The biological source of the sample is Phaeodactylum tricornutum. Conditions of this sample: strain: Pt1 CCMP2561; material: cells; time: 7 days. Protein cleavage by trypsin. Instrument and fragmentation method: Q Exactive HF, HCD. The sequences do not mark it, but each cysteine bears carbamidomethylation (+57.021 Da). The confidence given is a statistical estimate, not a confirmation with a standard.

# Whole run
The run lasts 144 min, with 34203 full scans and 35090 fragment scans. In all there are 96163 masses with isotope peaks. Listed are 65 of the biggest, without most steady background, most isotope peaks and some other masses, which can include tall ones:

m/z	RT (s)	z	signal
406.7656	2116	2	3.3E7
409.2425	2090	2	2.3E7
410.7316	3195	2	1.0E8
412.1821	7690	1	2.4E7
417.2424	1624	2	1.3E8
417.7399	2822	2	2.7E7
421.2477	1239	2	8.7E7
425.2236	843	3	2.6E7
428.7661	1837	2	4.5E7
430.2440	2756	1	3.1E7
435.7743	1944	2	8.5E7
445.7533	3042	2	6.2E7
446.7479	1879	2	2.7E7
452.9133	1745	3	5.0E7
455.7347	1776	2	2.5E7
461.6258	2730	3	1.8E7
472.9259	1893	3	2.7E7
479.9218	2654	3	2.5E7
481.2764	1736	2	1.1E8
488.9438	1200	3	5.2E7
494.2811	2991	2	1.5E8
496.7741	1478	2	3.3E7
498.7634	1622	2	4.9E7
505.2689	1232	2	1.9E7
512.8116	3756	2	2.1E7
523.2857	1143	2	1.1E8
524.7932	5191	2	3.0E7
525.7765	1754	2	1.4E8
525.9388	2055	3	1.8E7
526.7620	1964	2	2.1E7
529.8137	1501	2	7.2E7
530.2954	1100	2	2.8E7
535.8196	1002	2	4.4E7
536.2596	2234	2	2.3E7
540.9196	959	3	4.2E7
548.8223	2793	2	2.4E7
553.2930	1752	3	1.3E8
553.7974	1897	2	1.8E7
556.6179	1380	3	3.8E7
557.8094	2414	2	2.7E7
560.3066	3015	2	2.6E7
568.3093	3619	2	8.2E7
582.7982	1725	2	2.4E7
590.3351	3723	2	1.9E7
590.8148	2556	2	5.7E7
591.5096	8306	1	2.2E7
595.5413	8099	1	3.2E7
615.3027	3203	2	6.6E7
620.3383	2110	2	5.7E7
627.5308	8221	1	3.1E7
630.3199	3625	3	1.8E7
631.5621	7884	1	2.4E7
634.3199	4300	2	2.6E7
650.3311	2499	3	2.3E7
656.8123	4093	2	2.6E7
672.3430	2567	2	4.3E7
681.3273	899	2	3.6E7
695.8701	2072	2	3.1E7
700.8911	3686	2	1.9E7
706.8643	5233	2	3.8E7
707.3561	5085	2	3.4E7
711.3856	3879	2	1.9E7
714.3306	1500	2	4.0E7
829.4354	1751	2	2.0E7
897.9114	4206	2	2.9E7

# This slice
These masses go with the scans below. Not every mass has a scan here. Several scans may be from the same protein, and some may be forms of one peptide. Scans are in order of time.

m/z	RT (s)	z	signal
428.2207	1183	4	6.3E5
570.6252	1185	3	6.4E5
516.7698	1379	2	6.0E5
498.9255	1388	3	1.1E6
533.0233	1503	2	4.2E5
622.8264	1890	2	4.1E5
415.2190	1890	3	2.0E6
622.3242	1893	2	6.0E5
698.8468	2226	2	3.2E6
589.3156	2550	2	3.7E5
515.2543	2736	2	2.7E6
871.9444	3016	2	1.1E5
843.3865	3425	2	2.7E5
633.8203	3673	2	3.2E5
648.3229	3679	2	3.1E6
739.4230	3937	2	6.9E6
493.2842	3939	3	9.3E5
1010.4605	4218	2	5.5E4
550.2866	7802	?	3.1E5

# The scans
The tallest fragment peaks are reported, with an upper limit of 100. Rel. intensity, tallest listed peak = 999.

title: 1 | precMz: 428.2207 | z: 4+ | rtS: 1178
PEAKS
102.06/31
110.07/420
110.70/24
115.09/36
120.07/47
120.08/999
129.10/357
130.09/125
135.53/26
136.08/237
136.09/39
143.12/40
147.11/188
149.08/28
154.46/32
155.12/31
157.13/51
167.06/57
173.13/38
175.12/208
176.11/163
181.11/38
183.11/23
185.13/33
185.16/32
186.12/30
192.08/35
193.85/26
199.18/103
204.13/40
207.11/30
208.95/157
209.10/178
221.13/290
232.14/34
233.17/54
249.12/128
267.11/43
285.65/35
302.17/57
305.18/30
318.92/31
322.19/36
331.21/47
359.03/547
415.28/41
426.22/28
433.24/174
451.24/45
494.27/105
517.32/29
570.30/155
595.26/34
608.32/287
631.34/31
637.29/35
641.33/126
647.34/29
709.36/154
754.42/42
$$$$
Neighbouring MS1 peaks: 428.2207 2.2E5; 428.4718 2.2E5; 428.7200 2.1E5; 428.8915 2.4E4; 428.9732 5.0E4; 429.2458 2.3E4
Peak assignments:
m/z 120.08: Imm-F
m/z 110.07: Imm-H
m/z 129.10: y1-H2O
m/z 147.11: y1
m/z 433.24: y5
m/z 570.30: y6
m/z 641.33: y7
m/z 130.09: y1-NH3
m/z 157.13: a2
m/z 451.24: y9(2+)
m/z 754.42: y8
m/z 204.13: y2
m/z 322.19: b3
m/z 285.65: y6(2+)
m/z 637.29: b6
m/z 185.13: b2
m/z 102.06: Imm-E
m/z 186.12: y2-H2O
m/z 305.18: y3
Peptide matches:
1. IAHEEGATFIAHGATGK - 99%
Protein: Argininosuccinate synthase (PTTT1_LOCUS7083, A0A8J9SPG7)
Probably mixed in: FTNYVGR, 2+, precursor 428.72. Ions: y1 175.12, y2 232.14, b2 249.12, y3 331.21, y4 494.27, y5 608.32, y6 709.36

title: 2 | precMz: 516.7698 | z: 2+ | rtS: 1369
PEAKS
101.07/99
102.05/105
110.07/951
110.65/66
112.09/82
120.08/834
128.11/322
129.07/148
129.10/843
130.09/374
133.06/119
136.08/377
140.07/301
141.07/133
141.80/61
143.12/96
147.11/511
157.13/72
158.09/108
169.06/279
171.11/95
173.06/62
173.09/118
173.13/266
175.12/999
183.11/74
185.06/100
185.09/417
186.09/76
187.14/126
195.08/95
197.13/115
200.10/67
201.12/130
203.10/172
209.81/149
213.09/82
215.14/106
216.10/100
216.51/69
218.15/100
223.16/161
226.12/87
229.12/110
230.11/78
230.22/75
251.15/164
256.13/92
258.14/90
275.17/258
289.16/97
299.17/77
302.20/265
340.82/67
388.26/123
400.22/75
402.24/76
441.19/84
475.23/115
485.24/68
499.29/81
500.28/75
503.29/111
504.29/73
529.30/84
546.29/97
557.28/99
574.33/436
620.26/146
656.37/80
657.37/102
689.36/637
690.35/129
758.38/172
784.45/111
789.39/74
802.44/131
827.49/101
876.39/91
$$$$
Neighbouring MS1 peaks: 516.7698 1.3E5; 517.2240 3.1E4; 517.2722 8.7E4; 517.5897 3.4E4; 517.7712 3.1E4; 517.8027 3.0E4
Peak assignments:
m/z 175.12: y1
m/z 689.36: y6
m/z 574.33: y5
m/z 203.10: a2
m/z 802.44: y7
m/z 503.29: y4
m/z 158.09: y1-NH3
m/z 102.05: a1
m/z 289.16: y2
m/z 441.19: b4-H2O
m/z 112.09: Imm-R-NH3
m/z 213.09: b2-H2O
m/z 402.24: y3
m/z 400.22: internal-ATLN
Peptide matches:
1. ETIDATLNR - 99%
Protein: Photosynthesis system II assembly factor Ycf48/Hcf136-like domain-containing protein (PTTT1_LOCUS40653, A0A8J9SFF9)

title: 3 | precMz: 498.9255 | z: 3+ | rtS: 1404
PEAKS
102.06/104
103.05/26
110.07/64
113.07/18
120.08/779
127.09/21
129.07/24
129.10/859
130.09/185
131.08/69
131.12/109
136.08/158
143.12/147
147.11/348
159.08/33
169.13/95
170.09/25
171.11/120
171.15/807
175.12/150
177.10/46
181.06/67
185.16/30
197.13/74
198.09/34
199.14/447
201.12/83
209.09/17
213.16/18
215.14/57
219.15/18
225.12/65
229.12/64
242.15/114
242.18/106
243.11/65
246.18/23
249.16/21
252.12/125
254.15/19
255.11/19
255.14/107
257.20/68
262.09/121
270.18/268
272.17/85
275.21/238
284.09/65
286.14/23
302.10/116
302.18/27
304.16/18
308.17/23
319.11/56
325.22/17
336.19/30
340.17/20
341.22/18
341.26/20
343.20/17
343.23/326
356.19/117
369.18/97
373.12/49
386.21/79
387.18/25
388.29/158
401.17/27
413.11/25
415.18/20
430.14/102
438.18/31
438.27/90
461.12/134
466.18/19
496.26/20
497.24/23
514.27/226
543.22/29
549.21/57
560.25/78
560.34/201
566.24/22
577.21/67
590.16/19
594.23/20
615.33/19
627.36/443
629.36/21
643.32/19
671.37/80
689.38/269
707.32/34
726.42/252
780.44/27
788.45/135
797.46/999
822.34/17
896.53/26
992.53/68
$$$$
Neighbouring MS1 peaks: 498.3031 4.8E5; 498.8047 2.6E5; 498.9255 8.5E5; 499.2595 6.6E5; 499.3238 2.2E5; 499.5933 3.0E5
Peak assignments:
m/z 129.10: y1-H2O
m/z 120.08: Imm-F
m/z 147.11: y1
m/z 689.38: y6
m/z 275.21: y2
m/z 560.34: y5
m/z 130.09: y1-NH3
m/z 388.29: y3
m/z 788.45: y7
m/z 356.19: b3
m/z 302.10: internal-EGD
m/z 242.15: b2
m/z 102.06: Imm-E
m/z 671.37: y6-H2O
m/z 386.21: y7-NH3(2+)
m/z 560.25: b5
m/z 992.53: y9
m/z 257.20: y2-H2O
m/z 284.09: internal-EGD-H2O
m/z 225.12: b2-NH3
m/z 319.11: internal-NM(ox)G
m/z 707.32: b6
m/z 336.19: y6-H2O(2+)
m/z 401.17: internal-VEGD
m/z 286.14: internal-VEG
m/z 466.18: internal-NM(ox)GF
m/z 643.32: b6-CH4SO
m/z 304.16: internal-GFV
Peptide matches:
1. IQNM(ox)GFVEGDIKK - 99%
Protein: Photosynthesis system II assembly factor Ycf48/Hcf136-like domain-containing protein (PTTT1_LOCUS40653, A0A8J9SFF9)

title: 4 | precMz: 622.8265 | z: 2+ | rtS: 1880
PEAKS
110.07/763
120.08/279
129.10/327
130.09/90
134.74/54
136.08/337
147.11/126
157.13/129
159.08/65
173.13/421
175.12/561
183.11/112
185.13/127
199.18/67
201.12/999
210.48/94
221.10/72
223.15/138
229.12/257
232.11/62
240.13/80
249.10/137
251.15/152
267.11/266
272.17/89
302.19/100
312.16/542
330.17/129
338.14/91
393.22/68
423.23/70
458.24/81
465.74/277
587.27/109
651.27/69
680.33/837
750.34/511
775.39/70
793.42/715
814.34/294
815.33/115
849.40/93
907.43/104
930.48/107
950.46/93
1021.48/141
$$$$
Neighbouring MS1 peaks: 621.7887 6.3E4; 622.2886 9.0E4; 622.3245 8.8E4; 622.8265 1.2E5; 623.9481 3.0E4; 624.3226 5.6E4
Peak assignments:
m/z 680.33: y6
m/z 110.07: Imm-H
m/z 793.42: y7
m/z 175.12: y1
m/z 120.08: Imm-F
m/z 465.74: y8(2+)
m/z 157.13: a2
m/z 185.13: b2
m/z 930.48: y8
m/z 338.14: internal-AEH
m/z 393.22: y3
Peptide matches:
1. IAEHLSAEFAR at M+1 - 99%
Protein: Argininosuccinate synthase (PTTT1_LOCUS7083, A0A8J9SPG7)

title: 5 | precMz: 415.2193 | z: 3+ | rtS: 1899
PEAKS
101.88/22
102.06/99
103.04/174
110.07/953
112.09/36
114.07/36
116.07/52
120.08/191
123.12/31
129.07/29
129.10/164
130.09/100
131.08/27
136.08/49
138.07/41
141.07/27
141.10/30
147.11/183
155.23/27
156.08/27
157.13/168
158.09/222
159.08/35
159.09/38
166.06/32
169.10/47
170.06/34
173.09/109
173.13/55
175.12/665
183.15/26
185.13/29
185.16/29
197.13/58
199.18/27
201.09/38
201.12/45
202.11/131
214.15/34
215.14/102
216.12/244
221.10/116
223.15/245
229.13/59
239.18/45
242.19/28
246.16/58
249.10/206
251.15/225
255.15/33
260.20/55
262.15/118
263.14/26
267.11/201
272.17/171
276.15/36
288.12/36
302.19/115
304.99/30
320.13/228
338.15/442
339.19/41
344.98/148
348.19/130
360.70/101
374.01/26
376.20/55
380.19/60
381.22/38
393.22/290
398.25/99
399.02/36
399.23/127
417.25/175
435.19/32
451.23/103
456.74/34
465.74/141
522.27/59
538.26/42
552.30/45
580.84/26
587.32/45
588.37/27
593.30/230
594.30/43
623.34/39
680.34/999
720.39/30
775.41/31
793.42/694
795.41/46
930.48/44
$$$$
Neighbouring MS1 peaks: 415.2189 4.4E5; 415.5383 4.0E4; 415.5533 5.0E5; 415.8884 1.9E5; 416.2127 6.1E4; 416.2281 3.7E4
Peak assignments:
m/z 680.34: y6
m/z 110.07: Imm-H
m/z 793.42: y7
m/z 175.12: y1
m/z 338.15: internal-AEH
m/z 393.22: y3
m/z 223.15: internal-HL-CO
m/z 593.30: y5
m/z 320.13: internal-AEH-H2O
m/z 251.15: internal-HL
m/z 158.09: y1-NH3
m/z 249.10: internal-EH-H2O
m/z 267.11: internal-EH
m/z 120.08: Imm-F
m/z 157.13: a2
m/z 465.74: y8(2+)
m/z 173.09: internal-AE-CO
m/z 451.23: b4
m/z 102.06: Imm-E
m/z 380.19: internal-EHL
m/z 522.27: y4
m/z 229.13: y2-NH3
m/z 246.16: y2
m/z 376.20: y3-NH3
m/z 173.13: internal-LS-CO
m/z 201.12: internal-LS
m/z 930.48: y8
m/z 201.09: internal-AE
m/z 112.09: Imm-R-NH3
m/z 288.12: internal-SAE
m/z 159.08: internal-SA
m/z 456.74: y8-H2O(2+)
m/z 435.19: internal-SAEF
m/z 775.41: y7-H2O
m/z 185.13: b2
m/z 141.07: internal-SA-H2O
m/z 131.08: internal-SA-CO
Peptide matches:
1. IAEHLSAEFAR - 99%
Protein: Argininosuccinate synthase (PTTT1_LOCUS7083, A0A8J9SPG7)

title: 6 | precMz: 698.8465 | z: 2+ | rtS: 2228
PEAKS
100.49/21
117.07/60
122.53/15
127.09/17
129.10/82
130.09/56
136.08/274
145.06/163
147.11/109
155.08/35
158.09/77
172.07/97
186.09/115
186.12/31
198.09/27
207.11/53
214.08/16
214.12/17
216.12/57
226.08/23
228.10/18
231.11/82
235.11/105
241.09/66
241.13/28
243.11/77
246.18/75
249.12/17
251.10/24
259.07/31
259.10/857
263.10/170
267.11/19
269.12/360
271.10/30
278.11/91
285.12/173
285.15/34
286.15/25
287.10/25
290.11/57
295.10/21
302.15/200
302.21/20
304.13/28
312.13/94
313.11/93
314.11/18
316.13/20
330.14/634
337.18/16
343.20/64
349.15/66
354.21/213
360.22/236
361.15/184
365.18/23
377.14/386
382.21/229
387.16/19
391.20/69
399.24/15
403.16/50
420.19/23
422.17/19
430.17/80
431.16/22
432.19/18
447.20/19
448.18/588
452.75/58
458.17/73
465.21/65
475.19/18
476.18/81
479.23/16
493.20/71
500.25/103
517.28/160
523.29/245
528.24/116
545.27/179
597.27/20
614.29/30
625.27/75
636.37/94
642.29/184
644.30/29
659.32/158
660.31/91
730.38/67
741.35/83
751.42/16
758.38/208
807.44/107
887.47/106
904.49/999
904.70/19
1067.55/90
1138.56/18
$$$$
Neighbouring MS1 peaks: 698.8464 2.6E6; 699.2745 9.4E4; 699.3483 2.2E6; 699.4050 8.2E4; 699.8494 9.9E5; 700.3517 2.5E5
Peak assignments:
m/z 904.49: y8
m/z 259.10: b3
m/z 330.14: b4
m/z 269.12: internal-PGN
m/z 136.08: Imm-Y
m/z 523.29: y4
m/z 360.22: y3
m/z 382.21: internal-PGNL
m/z 302.15: a4
m/z 545.27: internal-PGNLY
m/z 145.06: b2
m/z 659.32: internal-PGNLYN
m/z 186.09: internal-NA
m/z 147.11: y1
m/z 807.44: y7
m/z 887.47: y8-NH3
m/z 235.11: internal-AY
m/z 172.07: internal-GN
m/z 636.37: y5
m/z 312.13: b4-H2O
m/z 313.11: b4-NH3
m/z 278.11: internal-YN
m/z 1067.55: y9
m/z 231.11: a3
m/z 129.10: y1-H2O
m/z 476.18: b5-NH3
m/z 243.11: internal-GNA
m/z 158.09: internal-NA-CO
m/z 246.18: y2
m/z 493.20: b5
m/z 391.20: internal-NLY
m/z 349.15: internal-NAY
m/z 241.09: b3-H2O
m/z 465.21: a5
m/z 343.20: y3-NH3
m/z 117.07: a2
m/z 452.75: y8(2+)
m/z 130.09: y1-NH3
m/z 207.11: internal-AY-CO
m/z 155.08: internal-PG
m/z 285.15: internal-GNL
m/z 186.12: internal-NV-CO
m/z 475.19: b5-H2O
m/z 432.19: internal-YPGN
m/z 127.09: internal-PG-CO
m/z 214.12: internal-NV
Peptide matches:
1. SGNAYPGNLYNVK - 99%
Protein: Photosynthesis system II assembly factor Ycf48/Hcf136-like domain-containing protein (PTTT1_LOCUS40653, A0A8J9SFF9)

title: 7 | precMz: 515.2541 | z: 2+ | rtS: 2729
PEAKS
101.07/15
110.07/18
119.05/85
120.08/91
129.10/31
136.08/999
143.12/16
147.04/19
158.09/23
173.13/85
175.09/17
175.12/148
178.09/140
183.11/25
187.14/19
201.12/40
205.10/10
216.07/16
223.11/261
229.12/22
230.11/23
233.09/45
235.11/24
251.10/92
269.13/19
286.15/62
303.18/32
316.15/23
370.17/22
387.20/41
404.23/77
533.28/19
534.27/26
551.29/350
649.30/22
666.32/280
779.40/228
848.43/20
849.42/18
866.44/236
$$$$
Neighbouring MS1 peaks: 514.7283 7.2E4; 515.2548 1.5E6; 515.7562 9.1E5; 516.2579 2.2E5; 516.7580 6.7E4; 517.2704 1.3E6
Peak assignments:
m/z 136.08: Imm-Y
m/z 551.29: y4
m/z 666.32: y5
m/z 223.11: a2
m/z 866.44: y7
m/z 779.40: y6
m/z 175.12: y1
m/z 251.10: b2
m/z 120.08: Imm-F
m/z 173.13: internal-SL-CO
m/z 404.23: y3
m/z 286.15: y2-NH3
m/z 233.09: b2-H2O
m/z 387.20: y3-NH3
m/z 201.12: internal-SL
m/z 303.18: y2
m/z 534.27: y4-NH3
m/z 183.11: internal-SL-H2O
m/z 158.09: y1-NH3
m/z 316.15: internal-SLD
m/z 230.11: internal-TQ
m/z 229.12: internal-LD
m/z 649.30: y5-NH3
m/z 848.43: y7-H2O
m/z 533.28: y4-H2O
m/z 101.07: Imm-Q
Peptide matches:
1. YSLDFTQR - 99%
Protein: Argininosuccinate synthase (PTTT1_LOCUS7083, A0A8J9SPG7)

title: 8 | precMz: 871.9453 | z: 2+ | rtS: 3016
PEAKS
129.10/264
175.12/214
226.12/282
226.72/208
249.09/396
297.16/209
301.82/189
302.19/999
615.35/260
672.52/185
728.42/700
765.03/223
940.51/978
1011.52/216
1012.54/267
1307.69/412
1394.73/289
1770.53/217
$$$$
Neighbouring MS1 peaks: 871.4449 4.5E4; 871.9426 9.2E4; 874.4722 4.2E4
Peak assignments:
m/z 940.51: y8
m/z 728.42: y6
m/z 1307.69: y12
m/z 249.09: b2
m/z 1394.73: y13
m/z 226.12: internal-PQ
m/z 615.35: y5
m/z 175.12: y1
m/z 297.16: internal-PQA
Peptide matches:
1. M(ox)TVSPQAAPDLPETIR at M+1 - 90%
Protein: Argininosuccinate synthase (PTTT1_LOCUS7083, A0A8J9SPG7)

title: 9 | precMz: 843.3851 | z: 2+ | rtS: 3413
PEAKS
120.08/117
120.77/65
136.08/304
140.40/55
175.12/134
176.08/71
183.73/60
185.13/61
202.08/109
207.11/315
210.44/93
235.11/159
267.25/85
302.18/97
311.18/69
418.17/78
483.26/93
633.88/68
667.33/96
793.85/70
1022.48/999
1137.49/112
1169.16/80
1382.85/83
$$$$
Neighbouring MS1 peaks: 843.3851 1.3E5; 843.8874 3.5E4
Peak assignments:
m/z 1022.48: y8
m/z 207.11: a2
m/z 136.08: Imm-Y
m/z 235.11: b2
m/z 175.12: y1
m/z 120.08: Imm-F
m/z 1137.49: y9
m/z 202.08: internal-SN
m/z 667.33: y5
m/z 418.17: b4-H2O
Peptide matches:
1. SFSNLDPEEEVTYR - 90%
Protein: Photosynthesis system II assembly factor Ycf48/Hcf136-like domain-containing protein (PTTT1_LOCUS40653, A0A8J9SFF9)

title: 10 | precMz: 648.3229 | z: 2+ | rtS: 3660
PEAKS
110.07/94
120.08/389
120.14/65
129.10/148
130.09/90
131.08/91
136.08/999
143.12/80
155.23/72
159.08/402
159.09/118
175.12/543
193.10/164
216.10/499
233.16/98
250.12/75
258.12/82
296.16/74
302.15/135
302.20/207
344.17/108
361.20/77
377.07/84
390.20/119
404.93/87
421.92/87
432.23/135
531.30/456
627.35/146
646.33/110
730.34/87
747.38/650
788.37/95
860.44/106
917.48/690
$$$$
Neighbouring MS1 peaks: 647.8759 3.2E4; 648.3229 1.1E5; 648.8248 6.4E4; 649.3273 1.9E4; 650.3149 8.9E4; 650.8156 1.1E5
Peak assignments:
m/z 136.08: Imm-Y
m/z 917.48: y8
m/z 747.38: y6
m/z 175.12: y1
m/z 216.10: b3
m/z 531.30: y4
m/z 159.08: b2
m/z 432.23: y3
m/z 159.09: Imm-W
m/z 646.33: y5
m/z 344.17: y2-NH3
m/z 131.08: a2
m/z 730.34: y6-NH3
m/z 258.12: internal-AW
m/z 361.20: y2
Peptide matches:
1. TGGYGITDVAWR - 99%
Protein: Photosynthesis system II assembly factor Ycf48/Hcf136-like domain-containing protein (PTTT1_LOCUS40653, A0A8J9SFF9)

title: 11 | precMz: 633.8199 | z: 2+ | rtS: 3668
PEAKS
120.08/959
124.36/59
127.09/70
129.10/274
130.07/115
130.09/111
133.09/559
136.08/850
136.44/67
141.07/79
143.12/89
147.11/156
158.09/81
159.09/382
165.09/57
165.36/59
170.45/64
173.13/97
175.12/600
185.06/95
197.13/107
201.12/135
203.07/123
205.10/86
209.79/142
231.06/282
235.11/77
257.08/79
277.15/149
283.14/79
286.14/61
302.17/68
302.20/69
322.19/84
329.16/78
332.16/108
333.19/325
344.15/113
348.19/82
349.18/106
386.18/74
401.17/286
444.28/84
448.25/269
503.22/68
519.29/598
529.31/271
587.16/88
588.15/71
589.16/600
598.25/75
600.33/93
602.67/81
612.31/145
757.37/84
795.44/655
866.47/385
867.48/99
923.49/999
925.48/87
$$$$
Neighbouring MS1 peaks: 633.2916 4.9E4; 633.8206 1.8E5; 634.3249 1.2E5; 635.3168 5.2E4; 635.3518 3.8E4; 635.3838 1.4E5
Peak assignments:
m/z 923.49: y9
m/z 136.08: Imm-Y
m/z 795.44: y7
m/z 175.12: y1
m/z 519.29: y5
m/z 866.47: y8
m/z 401.17: b4
m/z 231.06: b2
m/z 448.25: y4
m/z 277.15: internal-YL
m/z 203.07: a2
m/z 344.15: b3
m/z 332.16: y3-NH3
m/z 349.18: y3
m/z 348.19: internal-AYL
m/z 158.09: y1-NH3
m/z 235.11: internal-AY
m/z 286.14: internal-DLG
Peptide matches:
1. DDLGAYLAVSSR - 99%
Protein: Photosynthesis system II assembly factor Ycf48/Hcf136-like domain-containing protein (PTTT1_LOCUS40653, A0A8J9SFF9)

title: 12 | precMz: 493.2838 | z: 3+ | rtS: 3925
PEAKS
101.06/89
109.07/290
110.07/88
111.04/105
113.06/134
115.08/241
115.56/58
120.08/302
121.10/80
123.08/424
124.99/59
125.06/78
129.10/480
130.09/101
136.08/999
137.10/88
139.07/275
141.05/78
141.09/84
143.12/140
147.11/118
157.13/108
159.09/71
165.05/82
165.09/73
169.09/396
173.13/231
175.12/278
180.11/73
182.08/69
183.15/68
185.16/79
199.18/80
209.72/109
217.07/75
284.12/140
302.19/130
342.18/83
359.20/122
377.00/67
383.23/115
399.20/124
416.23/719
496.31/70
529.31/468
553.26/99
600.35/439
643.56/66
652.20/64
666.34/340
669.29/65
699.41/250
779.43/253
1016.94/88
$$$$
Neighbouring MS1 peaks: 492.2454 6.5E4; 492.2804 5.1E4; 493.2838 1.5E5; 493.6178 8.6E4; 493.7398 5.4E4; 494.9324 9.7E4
Peak assignments:
m/z 416.23: y4
m/z 529.31: y5
m/z 600.35: y6
m/z 666.34: b7
m/z 175.12: y1
m/z 779.43: b8
m/z 699.41: y7
m/z 284.12: internal-PGE
m/z 399.20: y4-NH3
m/z 359.20: y3
m/z 383.23: internal-PTAI
m/z 553.26: internal-PGEPTA
m/z 342.18: y3-NH3
m/z 180.11: y3(2+)
m/z 183.15: a2
Peptide matches:
1. LPGEPTAIVALGPSR - 99%
Protein: Photosynthesis system II assembly factor Ycf48/Hcf136-like domain-containing protein (PTTT1_LOCUS40653, A0A8J9SFF9)

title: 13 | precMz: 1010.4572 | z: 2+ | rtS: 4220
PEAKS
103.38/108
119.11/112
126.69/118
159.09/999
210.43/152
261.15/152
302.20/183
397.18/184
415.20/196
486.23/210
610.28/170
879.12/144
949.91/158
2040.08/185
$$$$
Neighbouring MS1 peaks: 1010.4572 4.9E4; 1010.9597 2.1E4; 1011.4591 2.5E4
Peak assignments:
m/z 159.09: Imm-W
m/z 486.23: b4
m/z 415.20: b3
m/z 397.18: b3-H2O
m/z 610.28: y6
m/z 261.15: y3
Peptide matches:
1. EVWAVGGSNTM(ox)YVSFDGGK - 60%
Protein: Photosynthesis system II assembly factor Ycf48/Hcf136-like domain-containing protein (PTTT1_LOCUS40653, A0A8J9SFF9), if the peptide is right

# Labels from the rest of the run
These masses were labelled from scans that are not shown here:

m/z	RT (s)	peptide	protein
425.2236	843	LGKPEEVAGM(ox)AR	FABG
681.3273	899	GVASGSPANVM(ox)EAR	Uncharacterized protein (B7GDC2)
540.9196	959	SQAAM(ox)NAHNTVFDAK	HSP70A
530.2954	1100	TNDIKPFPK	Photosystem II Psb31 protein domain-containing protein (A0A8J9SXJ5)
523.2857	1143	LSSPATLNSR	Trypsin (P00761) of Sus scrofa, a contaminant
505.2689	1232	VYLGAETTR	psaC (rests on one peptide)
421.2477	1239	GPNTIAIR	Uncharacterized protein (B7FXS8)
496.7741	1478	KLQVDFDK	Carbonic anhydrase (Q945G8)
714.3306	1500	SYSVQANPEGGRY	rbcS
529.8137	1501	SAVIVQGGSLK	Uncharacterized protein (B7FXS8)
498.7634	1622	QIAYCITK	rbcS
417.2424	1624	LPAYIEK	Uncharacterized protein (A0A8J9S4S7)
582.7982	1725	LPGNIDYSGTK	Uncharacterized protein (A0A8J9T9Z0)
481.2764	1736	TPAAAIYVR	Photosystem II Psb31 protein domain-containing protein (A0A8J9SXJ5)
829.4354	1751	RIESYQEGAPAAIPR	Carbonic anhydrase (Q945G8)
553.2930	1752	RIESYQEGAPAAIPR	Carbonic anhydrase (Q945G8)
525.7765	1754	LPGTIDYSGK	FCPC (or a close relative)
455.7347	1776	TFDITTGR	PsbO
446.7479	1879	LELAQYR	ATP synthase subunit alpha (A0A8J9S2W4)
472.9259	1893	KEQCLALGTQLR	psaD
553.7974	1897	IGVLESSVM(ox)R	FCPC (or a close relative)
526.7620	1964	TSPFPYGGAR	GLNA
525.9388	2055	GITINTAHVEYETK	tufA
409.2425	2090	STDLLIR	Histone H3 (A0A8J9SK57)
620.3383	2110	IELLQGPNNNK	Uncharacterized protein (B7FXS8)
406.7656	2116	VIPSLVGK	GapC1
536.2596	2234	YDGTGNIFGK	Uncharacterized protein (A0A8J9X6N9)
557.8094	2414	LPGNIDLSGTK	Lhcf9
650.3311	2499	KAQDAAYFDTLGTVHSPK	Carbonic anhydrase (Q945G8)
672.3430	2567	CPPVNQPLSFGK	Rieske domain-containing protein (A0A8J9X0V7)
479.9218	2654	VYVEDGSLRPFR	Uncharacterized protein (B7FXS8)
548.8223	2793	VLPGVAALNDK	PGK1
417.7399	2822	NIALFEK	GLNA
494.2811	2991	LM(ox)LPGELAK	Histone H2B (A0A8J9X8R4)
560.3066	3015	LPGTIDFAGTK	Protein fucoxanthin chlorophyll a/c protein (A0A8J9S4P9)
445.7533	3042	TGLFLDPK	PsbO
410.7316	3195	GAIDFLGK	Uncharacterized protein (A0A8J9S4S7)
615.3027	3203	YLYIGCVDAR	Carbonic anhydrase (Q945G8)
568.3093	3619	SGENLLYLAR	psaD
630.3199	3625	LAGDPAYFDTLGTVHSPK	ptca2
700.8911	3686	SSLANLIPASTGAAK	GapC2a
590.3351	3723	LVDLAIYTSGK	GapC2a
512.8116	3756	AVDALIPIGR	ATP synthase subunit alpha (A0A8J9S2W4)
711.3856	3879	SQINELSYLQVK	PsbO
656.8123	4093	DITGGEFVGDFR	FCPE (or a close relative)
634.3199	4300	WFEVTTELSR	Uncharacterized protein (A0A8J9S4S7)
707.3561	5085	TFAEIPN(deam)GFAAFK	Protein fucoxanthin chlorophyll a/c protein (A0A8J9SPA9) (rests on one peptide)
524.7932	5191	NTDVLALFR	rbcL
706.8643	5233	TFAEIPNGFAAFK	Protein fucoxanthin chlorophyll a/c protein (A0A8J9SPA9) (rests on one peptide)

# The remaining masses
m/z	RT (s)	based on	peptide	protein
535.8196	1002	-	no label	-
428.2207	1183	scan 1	IAHEEGATFIAHGATGK	Argininosuccinate synthase (A0A8J9SPG7)
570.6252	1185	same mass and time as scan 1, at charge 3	IAHEEGATFIAHGATGK	Argininosuccinate synthase (A0A8J9SPG7)
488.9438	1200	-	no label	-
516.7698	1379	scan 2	ETIDATLNR	Photosynthesis system II assembly factor Ycf48/Hcf136-like domain-containing protein (A0A8J9SFF9)
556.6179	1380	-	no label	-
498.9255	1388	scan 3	IQNM(ox)GFVEGDIKK	Photosynthesis system II assembly factor Ycf48/Hcf136-like domain-containing protein (A0A8J9SFF9)
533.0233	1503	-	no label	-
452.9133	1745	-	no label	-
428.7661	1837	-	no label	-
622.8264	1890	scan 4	IAEHLSAEFAR at M+1	Argininosuccinate synthase (A0A8J9SPG7)
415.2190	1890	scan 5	IAEHLSAEFAR	Argininosuccinate synthase (A0A8J9SPG7)
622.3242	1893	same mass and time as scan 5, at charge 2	IAEHLSAEFAR	Argininosuccinate synthase (A0A8J9SPG7)
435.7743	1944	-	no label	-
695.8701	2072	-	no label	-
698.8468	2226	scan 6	SGNAYPGNLYNVK	Photosynthesis system II assembly factor Ycf48/Hcf136-like domain-containing protein (A0A8J9SFF9)
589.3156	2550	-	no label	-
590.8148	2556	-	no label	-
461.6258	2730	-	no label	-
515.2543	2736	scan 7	YSLDFTQR	Argininosuccinate synthase (A0A8J9SPG7)
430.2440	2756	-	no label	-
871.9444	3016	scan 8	M(ox)TVSPQAAPDLPETIR at M+1	Argininosuccinate synthase (A0A8J9SPG7)
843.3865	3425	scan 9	SFSNLDPEEEVTYR	Photosynthesis system II assembly factor Ycf48/Hcf136-like domain-containing protein (A0A8J9SFF9)
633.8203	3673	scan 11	DDLGAYLAVSSR	Photosynthesis system II assembly factor Ycf48/Hcf136-like domain-containing protein (A0A8J9SFF9)
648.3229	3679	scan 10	TGGYGITDVAWR	Photosynthesis system II assembly factor Ycf48/Hcf136-like domain-containing protein (A0A8J9SFF9)
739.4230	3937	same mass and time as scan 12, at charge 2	LPGEPTAIVALGPSR	Photosynthesis system II assembly factor Ycf48/Hcf136-like domain-containing protein (A0A8J9SFF9)
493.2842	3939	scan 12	LPGEPTAIVALGPSR	Photosynthesis system II assembly factor Ycf48/Hcf136-like domain-containing protein (A0A8J9SFF9)
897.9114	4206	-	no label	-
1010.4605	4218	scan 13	EVWAVGGSNTM(ox)YVSFDGGK (uncertain)	Photosynthesis system II assembly factor Ycf48/Hcf136-like domain-containing protein (A0A8J9SFF9), if the peptide is right
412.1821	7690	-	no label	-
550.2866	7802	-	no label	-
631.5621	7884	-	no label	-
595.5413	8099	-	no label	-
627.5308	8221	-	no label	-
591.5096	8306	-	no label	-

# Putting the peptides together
- Scans 1, 4, 5, 7 and 8: 4 peptides of Argininosuccinate synthase (PTTT1_LOCUS7083, A0A8J9SPG7). These scans cover residues 107-123, 211-226, 311-321 and 338-345 of its 418 residues.
- Scans 2, 3, 6, 9, 10, 11 and 12: 7 peptides of Photosynthesis system II assembly factor Ycf48/Hcf136-like domain-containing protein (PTTT1_LOCUS40653, A0A8J9SFF9). These scans cover residues 129-142, 181-195, 221-229, 251-262, 287-299, 333-344 and 373-385 of its 408 residues. Scan 13 may belong here too.